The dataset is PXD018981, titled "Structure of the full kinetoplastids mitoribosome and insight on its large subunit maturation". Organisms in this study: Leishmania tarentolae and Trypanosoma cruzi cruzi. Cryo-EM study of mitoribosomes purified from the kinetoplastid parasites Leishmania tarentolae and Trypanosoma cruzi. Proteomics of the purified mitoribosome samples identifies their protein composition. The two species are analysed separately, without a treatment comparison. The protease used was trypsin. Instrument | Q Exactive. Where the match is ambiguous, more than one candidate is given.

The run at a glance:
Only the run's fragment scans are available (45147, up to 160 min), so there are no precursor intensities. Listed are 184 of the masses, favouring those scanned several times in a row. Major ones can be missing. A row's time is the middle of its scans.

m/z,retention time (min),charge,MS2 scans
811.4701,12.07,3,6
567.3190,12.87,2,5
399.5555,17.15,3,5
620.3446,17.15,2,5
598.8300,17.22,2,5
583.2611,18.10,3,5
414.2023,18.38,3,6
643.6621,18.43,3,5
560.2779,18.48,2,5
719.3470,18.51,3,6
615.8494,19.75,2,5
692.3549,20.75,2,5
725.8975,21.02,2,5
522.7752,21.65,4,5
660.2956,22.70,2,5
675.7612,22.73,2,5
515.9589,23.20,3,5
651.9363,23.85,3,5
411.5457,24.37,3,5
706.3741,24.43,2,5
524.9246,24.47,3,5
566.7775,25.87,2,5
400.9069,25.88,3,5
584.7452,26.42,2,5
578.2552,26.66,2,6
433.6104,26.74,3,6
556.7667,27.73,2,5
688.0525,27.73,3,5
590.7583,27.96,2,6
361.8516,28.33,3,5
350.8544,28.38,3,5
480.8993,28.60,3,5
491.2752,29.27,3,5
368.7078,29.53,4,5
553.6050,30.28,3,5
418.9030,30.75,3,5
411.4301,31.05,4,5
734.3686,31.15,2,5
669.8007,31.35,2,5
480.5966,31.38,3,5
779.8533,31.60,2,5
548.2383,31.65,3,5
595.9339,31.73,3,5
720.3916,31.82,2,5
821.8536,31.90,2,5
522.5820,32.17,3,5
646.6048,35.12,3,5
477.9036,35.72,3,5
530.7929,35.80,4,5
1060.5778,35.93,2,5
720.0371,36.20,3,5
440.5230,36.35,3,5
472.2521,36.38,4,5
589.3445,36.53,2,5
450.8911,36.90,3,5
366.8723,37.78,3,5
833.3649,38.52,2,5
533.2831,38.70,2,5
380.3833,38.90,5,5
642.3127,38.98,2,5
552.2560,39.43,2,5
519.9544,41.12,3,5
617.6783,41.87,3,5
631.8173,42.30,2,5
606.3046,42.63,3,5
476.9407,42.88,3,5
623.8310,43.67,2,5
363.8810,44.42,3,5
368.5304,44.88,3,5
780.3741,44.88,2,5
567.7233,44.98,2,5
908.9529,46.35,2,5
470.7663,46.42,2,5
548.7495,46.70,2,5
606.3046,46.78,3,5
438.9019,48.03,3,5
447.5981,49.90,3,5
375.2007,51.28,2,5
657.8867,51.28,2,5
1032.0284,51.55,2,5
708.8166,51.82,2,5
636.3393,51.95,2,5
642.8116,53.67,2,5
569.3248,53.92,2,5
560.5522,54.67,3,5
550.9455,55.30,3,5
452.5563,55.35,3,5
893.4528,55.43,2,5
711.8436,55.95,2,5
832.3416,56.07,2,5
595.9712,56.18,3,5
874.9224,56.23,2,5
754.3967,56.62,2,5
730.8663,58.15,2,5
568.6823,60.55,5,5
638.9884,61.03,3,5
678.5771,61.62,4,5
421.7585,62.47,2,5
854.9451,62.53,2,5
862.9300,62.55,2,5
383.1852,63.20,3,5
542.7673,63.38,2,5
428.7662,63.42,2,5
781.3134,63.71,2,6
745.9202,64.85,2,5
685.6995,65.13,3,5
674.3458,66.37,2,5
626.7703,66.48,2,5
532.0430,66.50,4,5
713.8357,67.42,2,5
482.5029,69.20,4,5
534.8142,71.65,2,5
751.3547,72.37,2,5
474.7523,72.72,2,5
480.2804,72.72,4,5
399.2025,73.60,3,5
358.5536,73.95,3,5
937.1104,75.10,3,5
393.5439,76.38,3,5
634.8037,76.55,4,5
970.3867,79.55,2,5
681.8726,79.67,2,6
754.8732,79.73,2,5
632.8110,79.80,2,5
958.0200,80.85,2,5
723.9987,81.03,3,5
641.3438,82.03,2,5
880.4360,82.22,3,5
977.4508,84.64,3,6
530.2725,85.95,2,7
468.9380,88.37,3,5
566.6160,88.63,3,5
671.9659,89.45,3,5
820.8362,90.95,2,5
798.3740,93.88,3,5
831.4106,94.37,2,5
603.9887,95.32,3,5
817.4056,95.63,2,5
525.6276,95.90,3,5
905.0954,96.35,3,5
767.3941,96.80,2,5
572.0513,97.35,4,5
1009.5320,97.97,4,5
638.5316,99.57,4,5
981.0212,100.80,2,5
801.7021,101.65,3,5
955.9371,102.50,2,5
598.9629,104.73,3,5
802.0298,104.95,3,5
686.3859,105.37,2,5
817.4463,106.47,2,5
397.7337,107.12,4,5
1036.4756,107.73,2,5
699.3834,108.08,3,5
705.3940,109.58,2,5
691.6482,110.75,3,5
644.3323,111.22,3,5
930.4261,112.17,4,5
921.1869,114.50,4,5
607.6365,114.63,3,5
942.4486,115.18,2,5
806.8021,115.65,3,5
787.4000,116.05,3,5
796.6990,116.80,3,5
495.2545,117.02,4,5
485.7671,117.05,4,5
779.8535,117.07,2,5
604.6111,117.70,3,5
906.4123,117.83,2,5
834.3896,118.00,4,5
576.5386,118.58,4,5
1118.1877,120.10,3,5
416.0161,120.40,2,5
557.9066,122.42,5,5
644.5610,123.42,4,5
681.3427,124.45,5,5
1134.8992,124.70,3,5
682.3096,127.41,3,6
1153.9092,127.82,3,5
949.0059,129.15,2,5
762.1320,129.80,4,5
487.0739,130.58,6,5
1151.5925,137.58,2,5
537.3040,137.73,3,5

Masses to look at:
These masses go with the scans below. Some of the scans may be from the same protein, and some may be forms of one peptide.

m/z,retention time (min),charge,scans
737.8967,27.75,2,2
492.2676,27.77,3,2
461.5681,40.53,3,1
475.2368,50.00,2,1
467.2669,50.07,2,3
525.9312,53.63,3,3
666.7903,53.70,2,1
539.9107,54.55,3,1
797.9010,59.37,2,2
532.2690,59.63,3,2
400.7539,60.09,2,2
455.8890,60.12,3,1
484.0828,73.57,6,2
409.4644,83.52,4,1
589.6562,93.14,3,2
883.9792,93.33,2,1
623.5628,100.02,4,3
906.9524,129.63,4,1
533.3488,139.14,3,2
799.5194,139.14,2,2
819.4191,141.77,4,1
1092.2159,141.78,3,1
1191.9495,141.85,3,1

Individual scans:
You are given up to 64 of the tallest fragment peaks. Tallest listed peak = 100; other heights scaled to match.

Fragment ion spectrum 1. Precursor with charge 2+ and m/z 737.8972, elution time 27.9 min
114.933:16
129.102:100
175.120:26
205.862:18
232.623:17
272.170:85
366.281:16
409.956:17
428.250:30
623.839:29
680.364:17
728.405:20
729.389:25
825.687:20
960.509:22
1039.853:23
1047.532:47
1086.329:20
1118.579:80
Rank 1: DLKASTQTTKEPR 99%
Source protein: Manganese/iron superoxide dismutase C-terminal domain-containing protein (C3747_356g14, A0A2V2V2M4, Trypanosoma cruzi)
Fragment matches:
114.933:16 (unknown)
129.102:100 (unknown)
175.120:26 (y1)
205.862:18 (unknown)
232.623:17 (unknown)
272.170:85 (y2)
366.281:16 (unknown)
409.956:17 (unknown)
428.250:30 (b4)
623.839:29 (y11++)
680.364:17 (unknown)
728.405:20 (unknown)
729.389:25 (unknown)
825.687:20 (unknown)
960.509:22 (y8)
1039.853:23 (unknown)
1047.532:47 (y9)
1086.329:20 (unknown)
1118.579:80 (y10)

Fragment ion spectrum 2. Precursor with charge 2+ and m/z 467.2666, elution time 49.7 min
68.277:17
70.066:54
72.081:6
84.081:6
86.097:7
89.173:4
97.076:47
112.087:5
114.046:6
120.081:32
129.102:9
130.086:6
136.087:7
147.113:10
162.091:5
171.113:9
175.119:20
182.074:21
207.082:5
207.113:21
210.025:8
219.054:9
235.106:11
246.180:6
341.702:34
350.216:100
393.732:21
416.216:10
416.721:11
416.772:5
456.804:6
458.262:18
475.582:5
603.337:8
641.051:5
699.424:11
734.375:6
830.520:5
Rank 1: no confident match

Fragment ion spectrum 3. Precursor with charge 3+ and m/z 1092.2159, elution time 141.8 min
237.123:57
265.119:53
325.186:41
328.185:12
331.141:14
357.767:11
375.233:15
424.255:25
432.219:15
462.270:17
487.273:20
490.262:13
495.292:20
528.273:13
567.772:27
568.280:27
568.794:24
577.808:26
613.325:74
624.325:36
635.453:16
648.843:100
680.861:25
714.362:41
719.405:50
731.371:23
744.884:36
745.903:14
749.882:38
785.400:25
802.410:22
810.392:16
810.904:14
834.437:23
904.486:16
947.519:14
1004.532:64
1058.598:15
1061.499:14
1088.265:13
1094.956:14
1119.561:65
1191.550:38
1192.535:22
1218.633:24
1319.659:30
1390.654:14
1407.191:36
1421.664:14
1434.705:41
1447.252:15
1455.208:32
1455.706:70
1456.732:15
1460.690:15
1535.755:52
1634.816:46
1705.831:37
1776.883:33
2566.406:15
Rank 1: NPLVAEASTATVAAMAAAVTDTVDGLDGSLSSIR 99%
Source protein: Manganese/iron superoxide dismutase C-terminal domain-containing protein (C3747_356g14, A0A2V2V2M4, Trypanosoma cruzi)
Fragment matches:
237.123:57 (unknown)
265.119:53 (unknown)
325.186:41 (b3)
328.185:12 (unknown)
331.141:14 (unknown)
357.767:11 (unknown)
375.233:15 (y3)
424.255:25 (b4)
432.219:15 (unknown)
462.270:17 (y4)
487.273:20 (unknown)
490.262:13 (unknown)
495.292:20 (b5)
528.273:13 (unknown)
567.772:27 (unknown)
568.280:27 (unknown)
568.794:24 (unknown)
577.808:26 (unknown)
613.325:74 (unknown)
624.325:36 (b6)
635.453:16 (unknown)
648.843:100 (unknown)
680.861:25 (unknown)
714.362:41 (unknown)
719.405:50 (y7)
731.371:23 (unknown)
744.884:36 (unknown)
745.903:14 (unknown)
749.882:38 (unknown)
785.400:25 (unknown)
802.410:22 (unknown)
810.392:16 (unknown)
810.904:14 (unknown)
834.437:23 (y8)
904.486:16 (unknown)
947.519:14 (y9)
1004.532:64 (y10)
1058.598:15 (unknown)
1061.499:14 (unknown)
1088.265:13 (unknown)
1094.956:14 (unknown)
1119.561:65 (y11)
1191.550:38 (unknown)
1192.535:22 (unknown)
1218.633:24 (y12)
1319.659:30 (y13)
1390.654:14 (unknown)
1407.191:36 (unknown)
1421.664:14 (unknown)
1434.705:41 (y14)
1447.252:15 (unknown)
1455.208:32 (unknown)
1455.706:70 (unknown)
1456.732:15 (unknown)
1460.690:15 (unknown)
1535.755:52 (y15)
1634.816:46 (y16)
1705.831:37 (y17)
1776.883:33 (y18)
2566.406:15 (unknown)

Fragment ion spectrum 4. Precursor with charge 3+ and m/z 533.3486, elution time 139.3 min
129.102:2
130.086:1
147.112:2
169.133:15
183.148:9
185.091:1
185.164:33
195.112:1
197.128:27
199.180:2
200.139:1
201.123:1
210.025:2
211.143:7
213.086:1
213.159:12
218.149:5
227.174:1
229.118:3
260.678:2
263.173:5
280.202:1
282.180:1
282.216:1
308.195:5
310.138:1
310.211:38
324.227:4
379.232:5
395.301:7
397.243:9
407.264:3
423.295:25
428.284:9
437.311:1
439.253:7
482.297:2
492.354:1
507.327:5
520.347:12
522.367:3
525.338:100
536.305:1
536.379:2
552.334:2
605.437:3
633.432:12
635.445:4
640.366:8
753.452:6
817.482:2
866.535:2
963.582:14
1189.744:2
Rank 1: LVPVLLPLLDPPIAK 99%
Source protein: Manganese/iron superoxide dismutase C-terminal domain-containing protein (C3747_356g14, A0A2V2V2M4, Trypanosoma cruzi)
Fragment matches:
129.102:2 (y1-H2O)
130.086:1 (y1-NH3)
147.112:2 (y1)
169.133:15 (internal-VP-CO)
183.148:9 (internal-LP-CO)
185.091:1 (internal-DP-CO)
185.164:33 (a2)
195.112:1 (internal-PP)
197.128:27 (internal-VP)
199.180:2 (internal-LL-CO)
200.139:1 (y2-H2O)
201.123:1 (y2-NH3)
210.025:2 (unknown)
211.143:7 (internal-LP)
213.086:1 (internal-DP)
213.159:12 (b2)
218.149:5 (y2)
227.174:1 (internal-LL)
229.118:3 (internal-LD)
260.678:2 (unknown)
263.173:5 (y5++)
280.202:1 (unknown)
282.180:1 (internal-PIA)
282.216:1 (a3)
308.195:5 (internal-PPI)
310.138:1 (internal-DPP)
310.211:38 (b3)
324.227:4 (internal-LLP)
379.232:5 (internal-PPIA)
395.301:7 (unknown)
397.243:9 (unknown)
407.264:3 (unknown)
423.295:25 (internal-PVLL)
428.284:9 (y4)
437.311:1 (internal-LLPL)
439.253:7 (internal-PLLD)
482.297:2 (y9++)
492.354:1 (unknown)
507.327:5 (unknown)
520.347:12 (internal-PVLLP)
522.367:3 (b5)
525.338:100 (y5)
536.305:1 (internal-PLLDP)
536.379:2 (unknown)
552.334:2 (unknown)
605.437:3 (unknown)
633.432:12 (internal-PVLLPL)
635.445:4 (b6)
640.366:8 (y6)
753.452:6 (y7)
817.482:2 (unknown)
866.535:2 (y8)
963.582:14 (y9)
1189.744:2 (y11)

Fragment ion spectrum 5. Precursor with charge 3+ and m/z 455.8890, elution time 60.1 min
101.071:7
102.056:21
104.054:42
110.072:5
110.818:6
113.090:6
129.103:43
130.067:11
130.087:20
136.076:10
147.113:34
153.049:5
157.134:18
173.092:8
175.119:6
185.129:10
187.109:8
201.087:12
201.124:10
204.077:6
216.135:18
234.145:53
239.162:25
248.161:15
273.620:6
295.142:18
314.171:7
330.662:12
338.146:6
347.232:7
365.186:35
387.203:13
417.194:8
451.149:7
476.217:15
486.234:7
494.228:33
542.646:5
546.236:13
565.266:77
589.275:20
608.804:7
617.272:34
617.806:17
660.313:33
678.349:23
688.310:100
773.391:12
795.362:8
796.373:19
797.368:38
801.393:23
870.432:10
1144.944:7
Rank 1: MEREAALAEMSK 99%
Source protein: Manganese/iron superoxide dismutase C-terminal domain-containing protein (C3747_356g14, A0A2V2V2M4, Trypanosoma cruzi)
Fragment matches:
101.071:7 (unknown)
102.056:21 (Imm-E)
104.054:42 (Imm-M)
110.072:5 (unknown)
110.818:6 (unknown)
113.090:6 (unknown)
129.103:43 (y1-H2O)
130.067:11 (unknown)
130.087:20 (y1-NH3)
136.076:10 (unknown)
147.113:34 (y1)
153.049:5 (unknown)
157.134:18 (internal-AL-CO)
173.092:8 (internal-EA-CO)
175.119:6 (unknown)
185.129:10 (internal-AL)
187.109:8 (unknown)
201.087:12 (internal-EA)
201.124:10 (unknown)
204.077:6 (unknown)
216.135:18 (y2-H2O)
234.145:53 (y2)
239.162:25 (unknown)
248.161:15 (unknown)
273.620:6 (b4++)
295.142:18 (unknown)
314.171:7 (internal-LAE)
330.662:12 (unknown)
338.146:6 (unknown)
347.232:7 (unknown)
365.186:35 (y3)
387.203:13 (unknown)
417.194:8 (b3)
451.149:7 (unknown)
476.217:15 (y4-H2O)
486.234:7 (internal-EREA)
494.228:33 (y4)
542.646:5 (unknown)
546.236:13 (b4)
565.266:77 (y5)
589.275:20 (a5)
608.804:7 (y11-H2O++)
617.272:34 (b5)
617.806:17 (y11++)
660.313:33 (a6)
678.349:23 (y6)
688.310:100 (b6)
773.391:12 (unknown)
795.362:8 (unknown)
796.373:19 (unknown)
797.368:38 (unknown)
801.393:23 (b7)
870.432:10 (unknown)
1144.944:7 (unknown)

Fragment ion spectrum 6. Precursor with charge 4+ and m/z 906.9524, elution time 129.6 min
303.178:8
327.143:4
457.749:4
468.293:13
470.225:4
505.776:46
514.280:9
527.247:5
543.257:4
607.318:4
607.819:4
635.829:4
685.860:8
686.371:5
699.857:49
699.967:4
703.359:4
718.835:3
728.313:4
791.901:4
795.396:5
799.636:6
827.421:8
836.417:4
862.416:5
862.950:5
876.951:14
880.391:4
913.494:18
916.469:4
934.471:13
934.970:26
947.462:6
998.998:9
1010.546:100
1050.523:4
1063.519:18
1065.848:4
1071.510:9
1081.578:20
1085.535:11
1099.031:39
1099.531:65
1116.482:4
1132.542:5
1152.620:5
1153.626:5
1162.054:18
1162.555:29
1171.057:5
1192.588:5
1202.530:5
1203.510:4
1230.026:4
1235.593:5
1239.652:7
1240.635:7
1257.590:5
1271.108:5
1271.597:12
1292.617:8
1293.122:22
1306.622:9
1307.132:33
Rank 1: no reliable match

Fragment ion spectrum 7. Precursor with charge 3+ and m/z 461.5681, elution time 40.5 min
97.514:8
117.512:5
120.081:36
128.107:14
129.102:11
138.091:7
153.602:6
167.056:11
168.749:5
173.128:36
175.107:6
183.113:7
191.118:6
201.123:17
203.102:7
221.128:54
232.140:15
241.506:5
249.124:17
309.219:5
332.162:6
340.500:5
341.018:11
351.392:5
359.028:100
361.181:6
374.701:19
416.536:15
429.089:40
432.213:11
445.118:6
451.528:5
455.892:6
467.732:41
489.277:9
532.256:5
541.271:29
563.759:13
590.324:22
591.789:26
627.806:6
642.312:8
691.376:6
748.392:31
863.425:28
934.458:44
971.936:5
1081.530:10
Rank 1: VTTFADGTTKEGR 99%
Source protein: Manganese/iron superoxide dismutase C-terminal domain-containing protein (C3747_356g14, A0A2V2V2M4, Trypanosoma cruzi)
Fragment matches:
97.514:8 (unknown)
117.512:5 (unknown)
120.081:36 (Imm-F)
128.107:14 (unknown)
129.102:11 (unknown)
138.091:7 (unknown)
153.602:6 (unknown)
167.056:11 (unknown)
168.749:5 (unknown)
173.128:36 (a2)
175.107:6 (internal-TT-CO)
183.113:7 (b2-H2O)
191.118:6 (unknown)
201.123:17 (b2)
203.102:7 (internal-TT)
221.128:54 (internal-TF-CO)
232.140:15 (y2)
241.506:5 (unknown)
249.124:17 (internal-TF)
309.219:5 (unknown)
332.162:6 (unknown)
340.500:5 (unknown)
341.018:11 (unknown)
351.392:5 (unknown)
359.028:100 (unknown)
361.181:6 (y3)
374.701:19 (y7++)
416.536:15 (unknown)
429.089:40 (unknown)
432.213:11 (y8++)
445.118:6 (unknown)
451.528:5 (unknown)
455.892:6 (precursor-NH3+++)
467.732:41 (y9++)
489.277:9 (y4)
532.256:5 (y10-H2O++)
541.271:29 (y10++)
563.759:13 (unknown)
590.324:22 (y5)
591.789:26 (y11++)
627.806:6 (unknown)
642.312:8 (y12++)
691.376:6 (y6)
748.392:31 (y7)
863.425:28 (y8)
934.458:44 (y9)
971.936:5 (unknown)
1081.530:10 (y10)

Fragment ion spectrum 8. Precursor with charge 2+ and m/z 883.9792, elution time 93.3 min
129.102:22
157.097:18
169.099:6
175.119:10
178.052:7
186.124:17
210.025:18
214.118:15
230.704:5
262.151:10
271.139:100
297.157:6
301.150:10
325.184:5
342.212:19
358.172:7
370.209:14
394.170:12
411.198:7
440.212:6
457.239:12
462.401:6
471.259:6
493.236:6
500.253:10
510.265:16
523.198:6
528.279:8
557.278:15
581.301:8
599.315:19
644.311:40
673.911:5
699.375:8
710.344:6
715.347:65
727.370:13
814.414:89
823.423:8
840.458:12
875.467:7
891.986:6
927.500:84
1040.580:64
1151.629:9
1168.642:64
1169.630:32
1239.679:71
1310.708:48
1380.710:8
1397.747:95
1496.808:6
Rank 1: GVNVSAAQLIVASGHTSR 99%
Source protein: Manganese/iron superoxide dismutase C-terminal domain-containing protein (C3747_356g14, A0A2V2V2M4, Trypanosoma cruzi)
Fragment matches:
129.102:22 (a2)
157.097:18 (b2)
169.099:6 (unknown)
175.119:10 (y1)
178.052:7 (unknown)
186.124:17 (internal-VN-CO)
210.025:18 (unknown)
214.118:15 (internal-VN)
230.704:5 (unknown)
262.151:10 (y2)
271.139:100 (b3)
297.157:6 (unknown)
301.150:10 (internal-NVS)
325.184:5 (unknown)
342.212:19 (a4)
358.172:7 (internal-SAAQ)
370.209:14 (b4)
394.170:12 (unknown)
411.198:7 (unknown)
440.212:6 (b5-NH3)
457.239:12 (b5)
462.401:6 (unknown)
471.259:6 (unknown)
493.236:6 (unknown)
500.253:10 (y4)
510.265:16 (b6-H2O)
523.198:6 (unknown)
528.279:8 (b6)
557.278:15 (y5)
581.301:8 (b7-H2O)
599.315:19 (b7)
644.311:40 (y6)
673.911:5 (unknown)
699.375:8 (y14++)
710.344:6 (b8-NH3)
715.347:65 (y7)
727.370:13 (b8)
814.414:89 (y8)
823.423:8 (b9-NH3)
840.458:12 (b9)
875.467:7 (precursor-NH3++)
891.986:6 (unknown)
927.500:84 (y9)
1040.580:64 (y10)
1151.629:9 (unknown)
1168.642:64 (y11)
1169.630:32 (unknown)
1239.679:71 (y12)
1310.708:48 (y13)
1380.710:8 (y14-NH3)
1397.747:95 (y14)
1496.808:6 (y15)

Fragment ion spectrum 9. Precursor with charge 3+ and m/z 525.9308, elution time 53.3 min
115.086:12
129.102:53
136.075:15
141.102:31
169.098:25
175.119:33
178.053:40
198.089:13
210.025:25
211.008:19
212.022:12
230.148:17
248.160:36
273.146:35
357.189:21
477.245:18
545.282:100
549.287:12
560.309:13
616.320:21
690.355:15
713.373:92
Rank 1: TKTSAAESSPAPWSR 90%
Source protein: Manganese/iron superoxide dismutase C-terminal domain-containing protein (C3747_356g14, A0A2V2V2M4, Trypanosoma cruzi)
Fragment matches:
115.086:12 (unknown)
129.102:53 (unknown)
136.075:15 (unknown)
141.102:31 (internal-PA-CO)
169.098:25 (internal-PA)
175.119:33 (y1)
178.053:40 (unknown)
198.089:13 (unknown)
210.025:25 (unknown)
211.008:19 (unknown)
212.022:12 (unknown)
230.148:17 (b2)
248.160:36 (unknown)
273.146:35 (y4++)
357.189:21 (y6++)
477.245:18 (unknown)
545.282:100 (y4)
549.287:12 (unknown)
560.309:13 (b6)
616.320:21 (y5)
690.355:15 (unknown)
713.373:92 (y6)

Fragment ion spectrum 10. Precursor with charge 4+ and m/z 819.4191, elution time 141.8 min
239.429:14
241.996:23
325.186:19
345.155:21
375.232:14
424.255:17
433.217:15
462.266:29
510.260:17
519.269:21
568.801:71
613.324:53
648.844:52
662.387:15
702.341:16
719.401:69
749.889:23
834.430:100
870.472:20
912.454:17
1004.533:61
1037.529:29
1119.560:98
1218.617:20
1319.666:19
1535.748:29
Same neutral mass as scan 3, in a different charge state and at about the same time. Shared peaks include that scan's y4, y7, y8, y10, y11, y12, y13 and y15.
Rank 1: NPLVAEASTATVAAMAAAVTDTVDGLDGSLSSIR 90%
Source protein: Manganese/iron superoxide dismutase C-terminal domain-containing protein (C3747_356g14, A0A2V2V2M4, Trypanosoma cruzi)
Fragment matches:
239.429:14 (unknown)
241.996:23 (unknown)
325.186:19 (b3)
345.155:21 (internal-AAMA)
375.232:14 (y3)
424.255:17 (b4)
433.217:15 (unknown)
462.266:29 (y4)
510.260:17 (unknown)
519.269:21 (unknown)
568.801:71 (unknown)
613.324:53 (unknown)
648.844:52 (unknown)
662.387:15 (y6)
702.341:16 (unknown)
719.401:69 (y7)
749.889:23 (unknown)
834.430:100 (y8)
870.472:20 (unknown)
912.454:17 (unknown)
1004.533:61 (y10)
1037.529:29 (b11-H2O)
1119.560:98 (y11)
1218.617:20 (y12)
1319.666:19 (y13)
1535.748:29 (y15)

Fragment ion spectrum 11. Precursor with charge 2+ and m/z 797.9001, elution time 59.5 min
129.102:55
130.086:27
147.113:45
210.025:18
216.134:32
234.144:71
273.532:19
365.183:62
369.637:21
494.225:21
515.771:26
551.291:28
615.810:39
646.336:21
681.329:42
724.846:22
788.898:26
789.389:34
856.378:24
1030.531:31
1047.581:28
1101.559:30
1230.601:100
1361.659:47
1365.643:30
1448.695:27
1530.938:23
Compared with scan 5, this peptide measures about 229.14 Da heavier. The peaks in common include scan 5's y1, y2, y3 and y4. Shifted by that mass: that scan's b3 to 646.336 (b5 here), b7 to 1030.531 (b9 here).
Rank 1: TKMEREAALAEMSK 99%
Source protein: Manganese/iron superoxide dismutase C-terminal domain-containing protein (C3747_356g14, A0A2V2V2M4, Trypanosoma cruzi)
Fragment matches:
129.102:55 (y1-H2O)
130.086:27 (y1-NH3)
147.113:45 (y1)
210.025:18 (unknown)
216.134:32 (y2-H2O)
234.144:71 (y2)
273.532:19 (unknown)
365.183:62 (y3)
369.637:21 (unknown)
494.225:21 (y4)
515.771:26 (b9++)
551.291:28 (b10++)
615.810:39 (b11++)
646.336:21 (b5)
681.329:42 (b12++)
724.846:22 (b13++)
788.898:26 (precursor-H2O++)
789.389:34 (precursor-NH3++)
856.378:24 (unknown)
1030.531:31 (b9)
1047.581:28 (unknown)
1101.559:30 (b10)
1230.601:100 (b11)
1361.659:47 (b12)
1365.643:30 (y12)
1448.695:27 (b13)
1530.938:23 (unknown)

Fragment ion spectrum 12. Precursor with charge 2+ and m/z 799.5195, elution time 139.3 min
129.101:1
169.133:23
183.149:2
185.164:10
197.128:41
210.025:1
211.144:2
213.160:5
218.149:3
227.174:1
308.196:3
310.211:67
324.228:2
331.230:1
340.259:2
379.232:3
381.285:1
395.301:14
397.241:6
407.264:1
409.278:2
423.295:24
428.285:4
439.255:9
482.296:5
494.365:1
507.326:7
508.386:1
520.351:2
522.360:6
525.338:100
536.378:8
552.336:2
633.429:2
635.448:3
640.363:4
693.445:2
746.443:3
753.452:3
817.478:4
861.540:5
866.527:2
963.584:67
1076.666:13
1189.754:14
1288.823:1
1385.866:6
Same neutral mass as scan 4, at another charge and at about the same time. Shared peaks include that scan's y4, y5, y6, y7, y8, y9, y9++ and y11.
Rank 1: LVPVLLPLLDPPIAK 99%
Source protein: Manganese/iron superoxide dismutase C-terminal domain-containing protein (C3747_356g14, A0A2V2V2M4, Trypanosoma cruzi)
Fragment matches:
129.101:1 (y1-H2O)
169.133:23 (internal-VP-CO)
183.149:2 (internal-LP-CO)
185.164:10 (a2)
197.128:41 (internal-VP)
210.025:1 (unknown)
211.144:2 (internal-LP)
213.160:5 (b2)
218.149:3 (y2)
227.174:1 (internal-LL)
308.196:3 (internal-PPI)
310.211:67 (b3)
324.228:2 (internal-LLP)
331.230:1 (y3)
340.259:2 (unknown)
379.232:3 (internal-PPIA)
381.285:1 (a4)
395.301:14 (unknown)
397.241:6 (unknown)
407.264:1 (unknown)
409.278:2 (b4)
423.295:24 (internal-PVLL)
428.285:4 (y4)
439.255:9 (internal-PLLD)
482.296:5 (y9++)
494.365:1 (a5)
507.326:7 (unknown)
508.386:1 (unknown)
520.351:2 (internal-PVLLP)
522.360:6 (b5)
525.338:100 (y5)
536.378:8 (unknown)
552.336:2 (unknown)
633.429:2 (internal-PVLLPL)
635.448:3 (b6)
640.363:4 (y6)
693.445:2 (y13++)
746.443:3 (unknown)
753.452:3 (y7)
817.478:4 (unknown)
861.540:5 (unknown)
866.527:2 (y8)
963.584:67 (y9)
1076.666:13 (y10)
1189.754:14 (y11)
1288.823:1 (y12)
1385.866:6 (y13)

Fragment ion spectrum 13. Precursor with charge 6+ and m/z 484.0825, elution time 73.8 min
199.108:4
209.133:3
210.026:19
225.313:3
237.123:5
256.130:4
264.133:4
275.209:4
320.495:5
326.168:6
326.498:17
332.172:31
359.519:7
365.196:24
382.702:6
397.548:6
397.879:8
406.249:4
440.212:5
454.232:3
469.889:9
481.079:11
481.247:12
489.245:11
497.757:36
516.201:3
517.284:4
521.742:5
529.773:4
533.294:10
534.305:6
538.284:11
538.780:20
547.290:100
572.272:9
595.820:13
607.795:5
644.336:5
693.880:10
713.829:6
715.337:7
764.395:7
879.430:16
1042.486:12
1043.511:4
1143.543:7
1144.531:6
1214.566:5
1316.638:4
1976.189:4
Rank 1: RAPIMWAGVPYLLKC[+57.0215]TYDEYISPR 40% or something unlisted 60%
Source protein: Peptidase S54 rhomboid domain-containing protein (LtaPh_2601200, A0A640KNX0, Leishmania tarentolae), if the peptide is right
Fragment matches:
199.108:4 (unknown)
209.133:3 (unknown)
210.026:19 (unknown)
225.313:3 (unknown)
237.123:5 (unknown)
256.130:4 (unknown)
264.133:4 (unknown)
275.209:4 (unknown)
320.495:5 (unknown)
326.168:6 (unknown)
326.498:17 (unknown)
332.172:31 (unknown)
359.519:7 (unknown)
365.196:24 (unknown)
382.702:6 (y6++)
397.548:6 (unknown)
397.879:8 (unknown)
406.249:4 (unknown)
440.212:5 (y7++)
454.232:3 (unknown)
469.889:9 (unknown)
481.079:11 (precursor-H2O^6)
481.247:12 (precursor-NH3^6)
489.245:11 (unknown)
497.757:36 (unknown)
516.201:3 (unknown)
517.284:4 (unknown)
521.742:5 (y8++)
529.773:4 (unknown)
533.294:10 (unknown)
534.305:6 (unknown)
538.284:11 (unknown)
538.780:20 (unknown)
547.290:100 (unknown)
572.272:9 (y9++)
595.820:13 (unknown)
607.795:5 (unknown)
644.336:5 (unknown)
693.880:10 (unknown)
713.829:6 (unknown)
715.337:7 (unknown)
764.395:7 (y6)
879.430:16 (y7)
1042.486:12 (y8)
1043.511:4 (unknown)
1143.543:7 (y9)
1144.531:6 (unknown)
1214.566:5 (unknown)
1316.638:4 (unknown)
1976.189:4 (unknown)

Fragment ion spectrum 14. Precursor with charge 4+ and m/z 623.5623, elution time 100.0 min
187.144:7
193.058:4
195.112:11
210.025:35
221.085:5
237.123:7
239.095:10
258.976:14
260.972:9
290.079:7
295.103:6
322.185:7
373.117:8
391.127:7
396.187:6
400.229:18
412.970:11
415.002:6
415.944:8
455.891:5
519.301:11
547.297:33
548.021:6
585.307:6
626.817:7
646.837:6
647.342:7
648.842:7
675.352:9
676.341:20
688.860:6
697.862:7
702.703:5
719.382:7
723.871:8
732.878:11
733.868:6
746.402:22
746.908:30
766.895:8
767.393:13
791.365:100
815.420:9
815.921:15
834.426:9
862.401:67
Rank 1: unknown

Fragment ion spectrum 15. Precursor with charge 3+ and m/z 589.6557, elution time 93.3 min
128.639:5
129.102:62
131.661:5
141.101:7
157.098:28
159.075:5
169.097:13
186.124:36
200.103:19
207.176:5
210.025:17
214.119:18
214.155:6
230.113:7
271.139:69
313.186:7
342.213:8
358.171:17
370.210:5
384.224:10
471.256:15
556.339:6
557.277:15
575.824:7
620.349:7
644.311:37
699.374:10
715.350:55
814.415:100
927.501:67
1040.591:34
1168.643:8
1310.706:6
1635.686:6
Same neutral mass as scan 8, in a different charge state and at about the same time. Recurring here: that scan's y6, y7, y8, y9, y10, y11, y13 and y14++.
Rank 1: GVNVSAAQLIVASGHTSR 99%
Source protein: Manganese/iron superoxide dismutase C-terminal domain-containing protein (C3747_356g14, A0A2V2V2M4, Trypanosoma cruzi)
Fragment matches:
128.639:5 (unknown)
129.102:62 (a2)
131.661:5 (unknown)
141.101:7 (unknown)
157.098:28 (b2)
159.075:5 (internal-SA)
169.097:13 (unknown)
186.124:36 (internal-VN-CO)
200.103:19 (internal-AQ)
207.176:5 (unknown)
210.025:17 (unknown)
214.119:18 (internal-VN)
214.155:6 (unknown)
230.113:7 (internal-SAA)
271.139:69 (b3)
313.186:7 (internal-VNV)
342.213:8 (a4)
358.171:17 (y7++)
370.210:5 (b4)
384.224:10 (internal-AAQL)
471.256:15 (unknown)
556.339:6 (unknown)
557.277:15 (y5)
575.824:7 (y11-H2O++)
620.349:7 (y12++)
644.311:37 (y6)
699.374:10 (y14++)
715.350:55 (y7)
814.415:100 (y8)
927.501:67 (y9)
1040.591:34 (y10)
1168.643:8 (y11)
1310.706:6 (y13)
1635.686:6 (unknown)

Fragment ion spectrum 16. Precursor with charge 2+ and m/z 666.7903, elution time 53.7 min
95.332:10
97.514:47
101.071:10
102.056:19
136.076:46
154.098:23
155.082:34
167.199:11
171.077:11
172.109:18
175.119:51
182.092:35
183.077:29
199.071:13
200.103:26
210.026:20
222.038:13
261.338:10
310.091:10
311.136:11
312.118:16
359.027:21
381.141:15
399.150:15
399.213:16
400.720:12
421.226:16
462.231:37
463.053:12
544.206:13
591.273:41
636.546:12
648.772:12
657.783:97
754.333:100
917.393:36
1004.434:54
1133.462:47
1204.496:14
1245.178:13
Rank 1: QAESYYESAER 99%
Source protein: Manganese/iron superoxide dismutase C-terminal domain-containing protein (C3747_356g14, A0A2V2V2M4, Trypanosoma cruzi)
Fragment matches:
95.332:10 (unknown)
97.514:47 (unknown)
101.071:10 (a1)
102.056:19 (Imm-E)
136.076:46 (Imm-Y)
154.098:23 (unknown)
155.082:34 (unknown)
167.199:11 (unknown)
171.077:11 (unknown)
172.109:18 (a2)
175.119:51 (y1)
182.092:35 (b2-H2O)
183.077:29 (b2-NH3)
199.071:13 (unknown)
200.103:26 (b2)
210.026:20 (unknown)
222.038:13 (unknown)
261.338:10 (unknown)
310.091:10 (unknown)
311.136:11 (b3-H2O)
312.118:16 (b3-NH3)
359.027:21 (unknown)
381.141:15 (unknown)
399.150:15 (b4-NH3)
399.213:16 (unknown)
400.720:12 (unknown)
421.226:16 (unknown)
462.231:37 (y4)
463.053:12 (unknown)
544.206:13 (unknown)
591.273:41 (y5)
636.546:12 (unknown)
648.772:12 (unknown)
657.783:97 (precursor-H2O++)
754.333:100 (y6)
917.393:36 (y7)
1004.434:54 (y8)
1133.462:47 (y9)
1204.496:14 (y10)
1245.178:13 (unknown)

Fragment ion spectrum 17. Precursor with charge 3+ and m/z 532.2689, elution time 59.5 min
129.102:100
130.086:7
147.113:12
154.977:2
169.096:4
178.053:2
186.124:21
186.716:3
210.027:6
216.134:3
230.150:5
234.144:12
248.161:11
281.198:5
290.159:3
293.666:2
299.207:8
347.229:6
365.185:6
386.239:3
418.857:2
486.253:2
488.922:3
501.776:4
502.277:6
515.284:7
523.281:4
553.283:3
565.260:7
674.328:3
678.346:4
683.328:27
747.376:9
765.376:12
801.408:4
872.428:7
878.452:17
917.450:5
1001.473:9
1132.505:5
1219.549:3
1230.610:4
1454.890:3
The same neutral mass as scan 11, in a different charge state and at about the same time. The peaks in common include scan 11's b11, y1, y2 and y3.
Rank 1: TKMEREAALAEMSK 99%
Source protein: Manganese/iron superoxide dismutase C-terminal domain-containing protein (C3747_356g14, A0A2V2V2M4, Trypanosoma cruzi)
Fragment matches:
129.102:100 (y1-H2O)
130.086:7 (y1-NH3)
147.113:12 (y1)
154.977:2 (unknown)
169.096:4 (unknown)
178.053:2 (unknown)
186.124:21 (unknown)
186.716:3 (unknown)
210.027:6 (unknown)
216.134:3 (y2-H2O)
230.150:5 (b2)
234.144:12 (y2)
248.161:11 (unknown)
281.198:5 (unknown)
290.159:3 (unknown)
293.666:2 (unknown)
299.207:8 (unknown)
347.229:6 (unknown)
365.185:6 (y3)
386.239:3 (unknown)
418.857:2 (unknown)
486.253:2 (unknown)
488.922:3 (unknown)
501.776:4 (unknown)
502.277:6 (unknown)
515.284:7 (unknown)
523.281:4 (unknown)
553.283:3 (y10++)
565.260:7 (y5)
674.328:3 (y12-H2O++)
678.346:4 (y6)
683.328:27 (y12++)
747.376:9 (y13++)
765.376:12 (unknown)
801.408:4 (unknown)
872.428:7 (unknown)
878.452:17 (unknown)
917.450:5 (b8)
1001.473:9 (unknown)
1132.505:5 (unknown)
1219.549:3 (unknown)
1230.610:4 (b11)
1454.890:3 (unknown)

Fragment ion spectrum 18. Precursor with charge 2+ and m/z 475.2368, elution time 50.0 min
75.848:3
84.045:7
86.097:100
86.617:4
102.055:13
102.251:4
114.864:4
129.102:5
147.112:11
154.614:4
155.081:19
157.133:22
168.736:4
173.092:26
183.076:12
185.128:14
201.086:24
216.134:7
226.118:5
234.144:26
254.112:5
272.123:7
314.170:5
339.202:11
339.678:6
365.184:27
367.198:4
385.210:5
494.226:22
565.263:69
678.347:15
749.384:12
Compared with scan 5, this peptide measures about 416.19 Da lighter. Shared peaks include that scan's y1, y2, y3, y4, y5 and y6. Shifted by that mass: scan 5's b5 to 201.086 (b2 here), b6 to 272.123 (b3 here), b7 to 385.210 (b4 here).
Rank 1: EAALAEMSK 99%
Source protein: Manganese/iron superoxide dismutase C-terminal domain-containing protein (C3747_356g14, A0A2V2V2M4, Trypanosoma cruzi)
Fragment matches:
75.848:3 (unknown)
84.045:7 (Imm-E-H2O)
86.097:100 (Imm-L/I)
86.617:4 (unknown)
102.055:13 (a1)
102.251:4 (unknown)
114.864:4 (unknown)
129.102:5 (y1-H2O)
147.112:11 (y1)
154.614:4 (unknown)
155.081:19 (unknown)
157.133:22 (internal-AL-CO)
168.736:4 (unknown)
173.092:26 (a2)
183.076:12 (b2-H2O)
185.128:14 (internal-AL)
201.086:24 (b2)
216.134:7 (y2-H2O)
226.118:5 (unknown)
234.144:26 (y2)
254.112:5 (b3-H2O)
272.123:7 (b3)
314.170:5 (internal-LAE)
339.202:11 (unknown)
339.678:6 (y6++)
365.184:27 (y3)
367.198:4 (b4-H2O)
385.210:5 (b4)
494.226:22 (y4)
565.263:69 (y5)
678.347:15 (y6)
749.384:12 (y7)

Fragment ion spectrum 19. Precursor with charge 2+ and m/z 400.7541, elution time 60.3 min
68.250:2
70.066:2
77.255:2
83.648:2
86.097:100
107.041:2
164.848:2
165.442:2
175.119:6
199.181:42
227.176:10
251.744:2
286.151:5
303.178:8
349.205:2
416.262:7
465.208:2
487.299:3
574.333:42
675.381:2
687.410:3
Rank 1: LLSAIGAR 95%
Source protein: Manganese/iron superoxide dismutase C-terminal domain-containing protein (C3747_356g14, A0A2V2V2M4, Trypanosoma cruzi)
Fragment matches:
68.250:2 (unknown)
70.066:2 (unknown)
77.255:2 (unknown)
83.648:2 (unknown)
86.097:100 (Imm-L/I)
107.041:2 (unknown)
164.848:2 (unknown)
165.442:2 (unknown)
175.119:6 (y1)
199.181:42 (a2)
227.176:10 (b2)
251.744:2 (unknown)
286.151:5 (y3-NH3)
303.178:8 (y3)
349.205:2 (unknown)
416.262:7 (y4)
465.208:2 (unknown)
487.299:3 (y5)
574.333:42 (y6)
675.381:2 (unknown)
687.410:3 (y7)

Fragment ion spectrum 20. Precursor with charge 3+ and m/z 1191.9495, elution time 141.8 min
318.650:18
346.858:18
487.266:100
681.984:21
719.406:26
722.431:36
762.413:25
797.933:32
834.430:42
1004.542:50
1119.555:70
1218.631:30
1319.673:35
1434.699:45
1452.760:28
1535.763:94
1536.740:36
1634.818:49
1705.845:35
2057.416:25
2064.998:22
Rank 1: AARNPLVAEASTATVAAMAAAVTDTVDGLDGSLSSIR picked at isotope +1 90%
Source protein: Manganese/iron superoxide dismutase C-terminal domain-containing protein (C3747_356g14, A0A2V2V2M4, Trypanosoma cruzi)
Fragment matches:
318.650:18 (unknown)
346.858:18 (unknown)
487.266:100 (unknown)
681.984:21 (unknown)
719.406:26 (y7)
722.431:36 (b7)
762.413:25 (b16++)
797.933:32 (b17++)
834.430:42 (y8)
1004.542:50 (y10)
1119.555:70 (y11)
1218.631:30 (y12)
1319.673:35 (y13)
1434.699:45 (y14)
1452.760:28 (b15)
1535.763:94 (y15)
1536.740:36 (unknown)
1634.818:49 (y16)
1705.845:35 (y17)
2057.416:25 (unknown)
2064.998:22 (unknown)

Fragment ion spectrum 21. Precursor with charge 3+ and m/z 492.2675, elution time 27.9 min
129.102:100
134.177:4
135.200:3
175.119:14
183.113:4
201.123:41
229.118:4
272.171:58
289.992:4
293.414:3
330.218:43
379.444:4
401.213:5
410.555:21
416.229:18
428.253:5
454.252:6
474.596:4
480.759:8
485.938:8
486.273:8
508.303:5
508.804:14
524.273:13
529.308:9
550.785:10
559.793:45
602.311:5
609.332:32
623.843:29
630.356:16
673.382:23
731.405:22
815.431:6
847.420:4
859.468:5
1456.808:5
The same neutral mass as scan 1, at another charge and at about the same time. The peaks in common include scan 1's b4, y1, y2 and y11++.
Rank 1: DLKASTQTTKEPR 99%
Source protein: Manganese/iron superoxide dismutase C-terminal domain-containing protein (C3747_356g14, A0A2V2V2M4, Trypanosoma cruzi)
Fragment matches:
129.102:100 (unknown)
134.177:4 (unknown)
135.200:3 (unknown)
175.119:14 (y1)
183.113:4 (unknown)
201.123:41 (a2)
229.118:4 (b2)
272.171:58 (y2)
289.992:4 (unknown)
293.414:3 (unknown)
330.218:43 (unknown)
379.444:4 (unknown)
401.213:5 (y3)
410.555:21 (unknown)
416.229:18 (y11+++)
428.253:5 (b4)
454.252:6 (unknown)
474.596:4 (unknown)
480.759:8 (y8++)
485.938:8 (unknown)
486.273:8 (unknown)
508.303:5 (unknown)
508.804:14 (unknown)
524.273:13 (y9++)
529.308:9 (y4)
550.785:10 (y10-H2O++)
559.793:45 (y10++)
602.311:5 (b11++)
609.332:32 (unknown)
623.843:29 (y11++)
630.356:16 (y5)
673.382:23 (unknown)
731.405:22 (y6)
815.431:6 (unknown)
847.420:4 (unknown)
859.468:5 (y7)
1456.808:5 (unknown)

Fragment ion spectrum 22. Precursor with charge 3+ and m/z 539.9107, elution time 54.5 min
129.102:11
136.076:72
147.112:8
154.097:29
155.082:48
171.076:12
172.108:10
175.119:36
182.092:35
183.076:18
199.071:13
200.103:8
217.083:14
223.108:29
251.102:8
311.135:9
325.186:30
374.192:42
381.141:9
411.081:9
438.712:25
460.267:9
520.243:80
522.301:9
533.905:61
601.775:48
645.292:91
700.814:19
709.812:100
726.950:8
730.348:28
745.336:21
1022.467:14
Rank 1: QAESYYESAERER 99%
Source protein: Manganese/iron superoxide dismutase C-terminal domain-containing protein (C3747_356g14, A0A2V2V2M4, Trypanosoma cruzi)
Fragment matches:
129.102:11 (unknown)
136.076:72 (Imm-Y)
147.112:8 (unknown)
154.097:29 (unknown)
155.082:48 (unknown)
171.076:12 (unknown)
172.108:10 (a2)
175.119:36 (y1)
182.092:35 (b2-H2O)
183.076:18 (b2-NH3)
199.071:13 (internal-ES-H2O)
200.103:8 (b2)
217.083:14 (internal-ES)
223.108:29 (internal-SY-CO)
251.102:8 (internal-SY)
311.135:9 (b3-H2O)
325.186:30 (unknown)
374.192:42 (y6++)
381.141:9 (unknown)
411.081:9 (unknown)
438.712:25 (y7++)
460.267:9 (y3)
520.243:80 (y8++)
522.301:9 (unknown)
533.905:61 (precursor-H2O+++)
601.775:48 (y9++)
645.292:91 (y10++)
700.814:19 (y11-H2O++)
709.812:100 (y11++)
726.950:8 (unknown)
730.348:28 (y6-NH3)
745.336:21 (y12++)
1022.467:14 (unknown)

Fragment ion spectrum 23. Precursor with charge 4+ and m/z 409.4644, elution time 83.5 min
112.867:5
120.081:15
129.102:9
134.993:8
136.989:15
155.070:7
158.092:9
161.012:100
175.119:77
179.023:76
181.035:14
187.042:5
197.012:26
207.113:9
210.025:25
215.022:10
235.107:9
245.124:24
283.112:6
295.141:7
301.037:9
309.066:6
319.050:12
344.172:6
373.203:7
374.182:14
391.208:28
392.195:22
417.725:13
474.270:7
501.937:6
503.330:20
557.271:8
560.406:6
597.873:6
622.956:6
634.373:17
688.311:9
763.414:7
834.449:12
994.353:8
Compared with scan 5, this peptide measures about 269.18 Da heavier. The peaks in common include scan 5's b6. Shifted by that mass: scan 5's y2 to 503.330 (y4 here), y3 to 634.373 (y5 here), y4 to 763.414 (y6 here), y5 to 834.449 (y7 here).
Rank 1: MEREAALAEMSKLR 99%
Source protein: Manganese/iron superoxide dismutase C-terminal domain-containing protein (C3747_356g14, A0A2V2V2M4, Trypanosoma cruzi)
Fragment matches:
112.867:5 (unknown)
120.081:15 (unknown)
129.102:9 (unknown)
134.993:8 (unknown)
136.989:15 (unknown)
155.070:7 (unknown)
158.092:9 (y1-NH3)
161.012:100 (unknown)
175.119:77 (y1)
179.023:76 (unknown)
181.035:14 (unknown)
187.042:5 (unknown)
197.012:26 (unknown)
207.113:9 (unknown)
210.025:25 (unknown)
215.022:10 (unknown)
235.107:9 (unknown)
245.124:24 (unknown)
283.112:6 (unknown)
295.141:7 (unknown)
301.037:9 (unknown)
309.066:6 (unknown)
319.050:12 (unknown)
344.172:6 (unknown)
373.203:7 (y6-H2O++)
374.182:14 (unknown)
391.208:28 (unknown)
392.195:22 (b7-H2O++)
417.725:13 (y7++)
474.270:7 (y8++)
501.937:6 (y13+++)
503.330:20 (y4)
557.271:8 (unknown)
560.406:6 (unknown)
597.873:6 (unknown)
622.956:6 (unknown)
634.373:17 (y5)
688.311:9 (b6)
763.414:7 (y6)
834.449:12 (y7)
994.353:8 (unknown)

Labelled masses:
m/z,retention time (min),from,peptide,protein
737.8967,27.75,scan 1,DLKASTQTTKEPR,Manganese/iron superoxide dismutase C-terminal domain-containing protein (A0A2V2V2M4)
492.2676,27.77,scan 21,DLKASTQTTKEPR,Manganese/iron superoxide dismutase C-terminal domain-containing protein (A0A2V2V2M4)
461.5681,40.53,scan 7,VTTFADGTTKEGR,Manganese/iron superoxide dismutase C-terminal domain-containing protein (A0A2V2V2M4)
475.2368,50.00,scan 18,EAALAEMSK,Manganese/iron superoxide dismutase C-terminal domain-containing protein (A0A2V2V2M4)
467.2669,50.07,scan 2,unlabelled,-
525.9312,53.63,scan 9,TKTSAAESSPAPWSR,Manganese/iron superoxide dismutase C-terminal domain-containing protein (A0A2V2V2M4)
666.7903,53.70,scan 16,QAESYYESAER,Manganese/iron superoxide dismutase C-terminal domain-containing protein (A0A2V2V2M4)
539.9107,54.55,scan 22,QAESYYESAERER,Manganese/iron superoxide dismutase C-terminal domain-containing protein (A0A2V2V2M4)
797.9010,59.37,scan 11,TKMEREAALAEMSK,Manganese/iron superoxide dismutase C-terminal domain-containing protein (A0A2V2V2M4)
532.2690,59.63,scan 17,TKMEREAALAEMSK,Manganese/iron superoxide dismutase C-terminal domain-containing protein (A0A2V2V2M4)
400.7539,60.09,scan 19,LLSAIGAR,Manganese/iron superoxide dismutase C-terminal domain-containing protein (A0A2V2V2M4)
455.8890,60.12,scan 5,MEREAALAEMSK,Manganese/iron superoxide dismutase C-terminal domain-containing protein (A0A2V2V2M4)
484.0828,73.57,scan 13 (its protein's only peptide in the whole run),RAPIMWAGVPYLLKC[+57.0215]TYDEYISPR (only a guess),"Peptidase S54 rhomboid domain-containing protein (A0A640KNX0), if the peptide is right (rests on one peptide)"
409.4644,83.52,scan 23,MEREAALAEMSKLR,Manganese/iron superoxide dismutase C-terminal domain-containing protein (A0A2V2V2M4)
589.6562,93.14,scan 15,GVNVSAAQLIVASGHTSR,Manganese/iron superoxide dismutase C-terminal domain-containing protein (A0A2V2V2M4)
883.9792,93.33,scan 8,GVNVSAAQLIVASGHTSR,Manganese/iron superoxide dismutase C-terminal domain-containing protein (A0A2V2V2M4)
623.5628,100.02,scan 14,unlabelled,-
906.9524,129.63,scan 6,unlabelled,-
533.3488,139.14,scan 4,LVPVLLPLLDPPIAK,Manganese/iron superoxide dismutase C-terminal domain-containing protein (A0A2V2V2M4)
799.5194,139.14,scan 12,LVPVLLPLLDPPIAK,Manganese/iron superoxide dismutase C-terminal domain-containing protein (A0A2V2V2M4)
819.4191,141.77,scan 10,NPLVAEASTATVAAMAAAVTDTVDGLDGSLSSIR,Manganese/iron superoxide dismutase C-terminal domain-containing protein (A0A2V2V2M4)
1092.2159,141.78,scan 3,NPLVAEASTATVAAMAAAVTDTVDGLDGSLSSIR,Manganese/iron superoxide dismutase C-terminal domain-containing protein (A0A2V2V2M4)
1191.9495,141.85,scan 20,AARNPLVAEASTATVAAMAAAVTDTVDGLDGSLSSIR picked at isotope +1,Manganese/iron superoxide dismutase C-terminal domain-containing protein (A0A2V2V2M4)

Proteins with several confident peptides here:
- Scans 1, 3, 4, 5, 7, 8, 9, 10, 11, 12, 15, 16, 17, 18, 19, 20, 21, 22 and 23: 14 peptides of Manganese/iron superoxide dismutase C-terminal domain-containing protein (C3747_356g14, A0A2V2V2M4, Trypanosoma cruzi). These scans cover residues 26-58, 199-258, 280-292, 299-314, 343-355 and 435-447 of its 449 residues.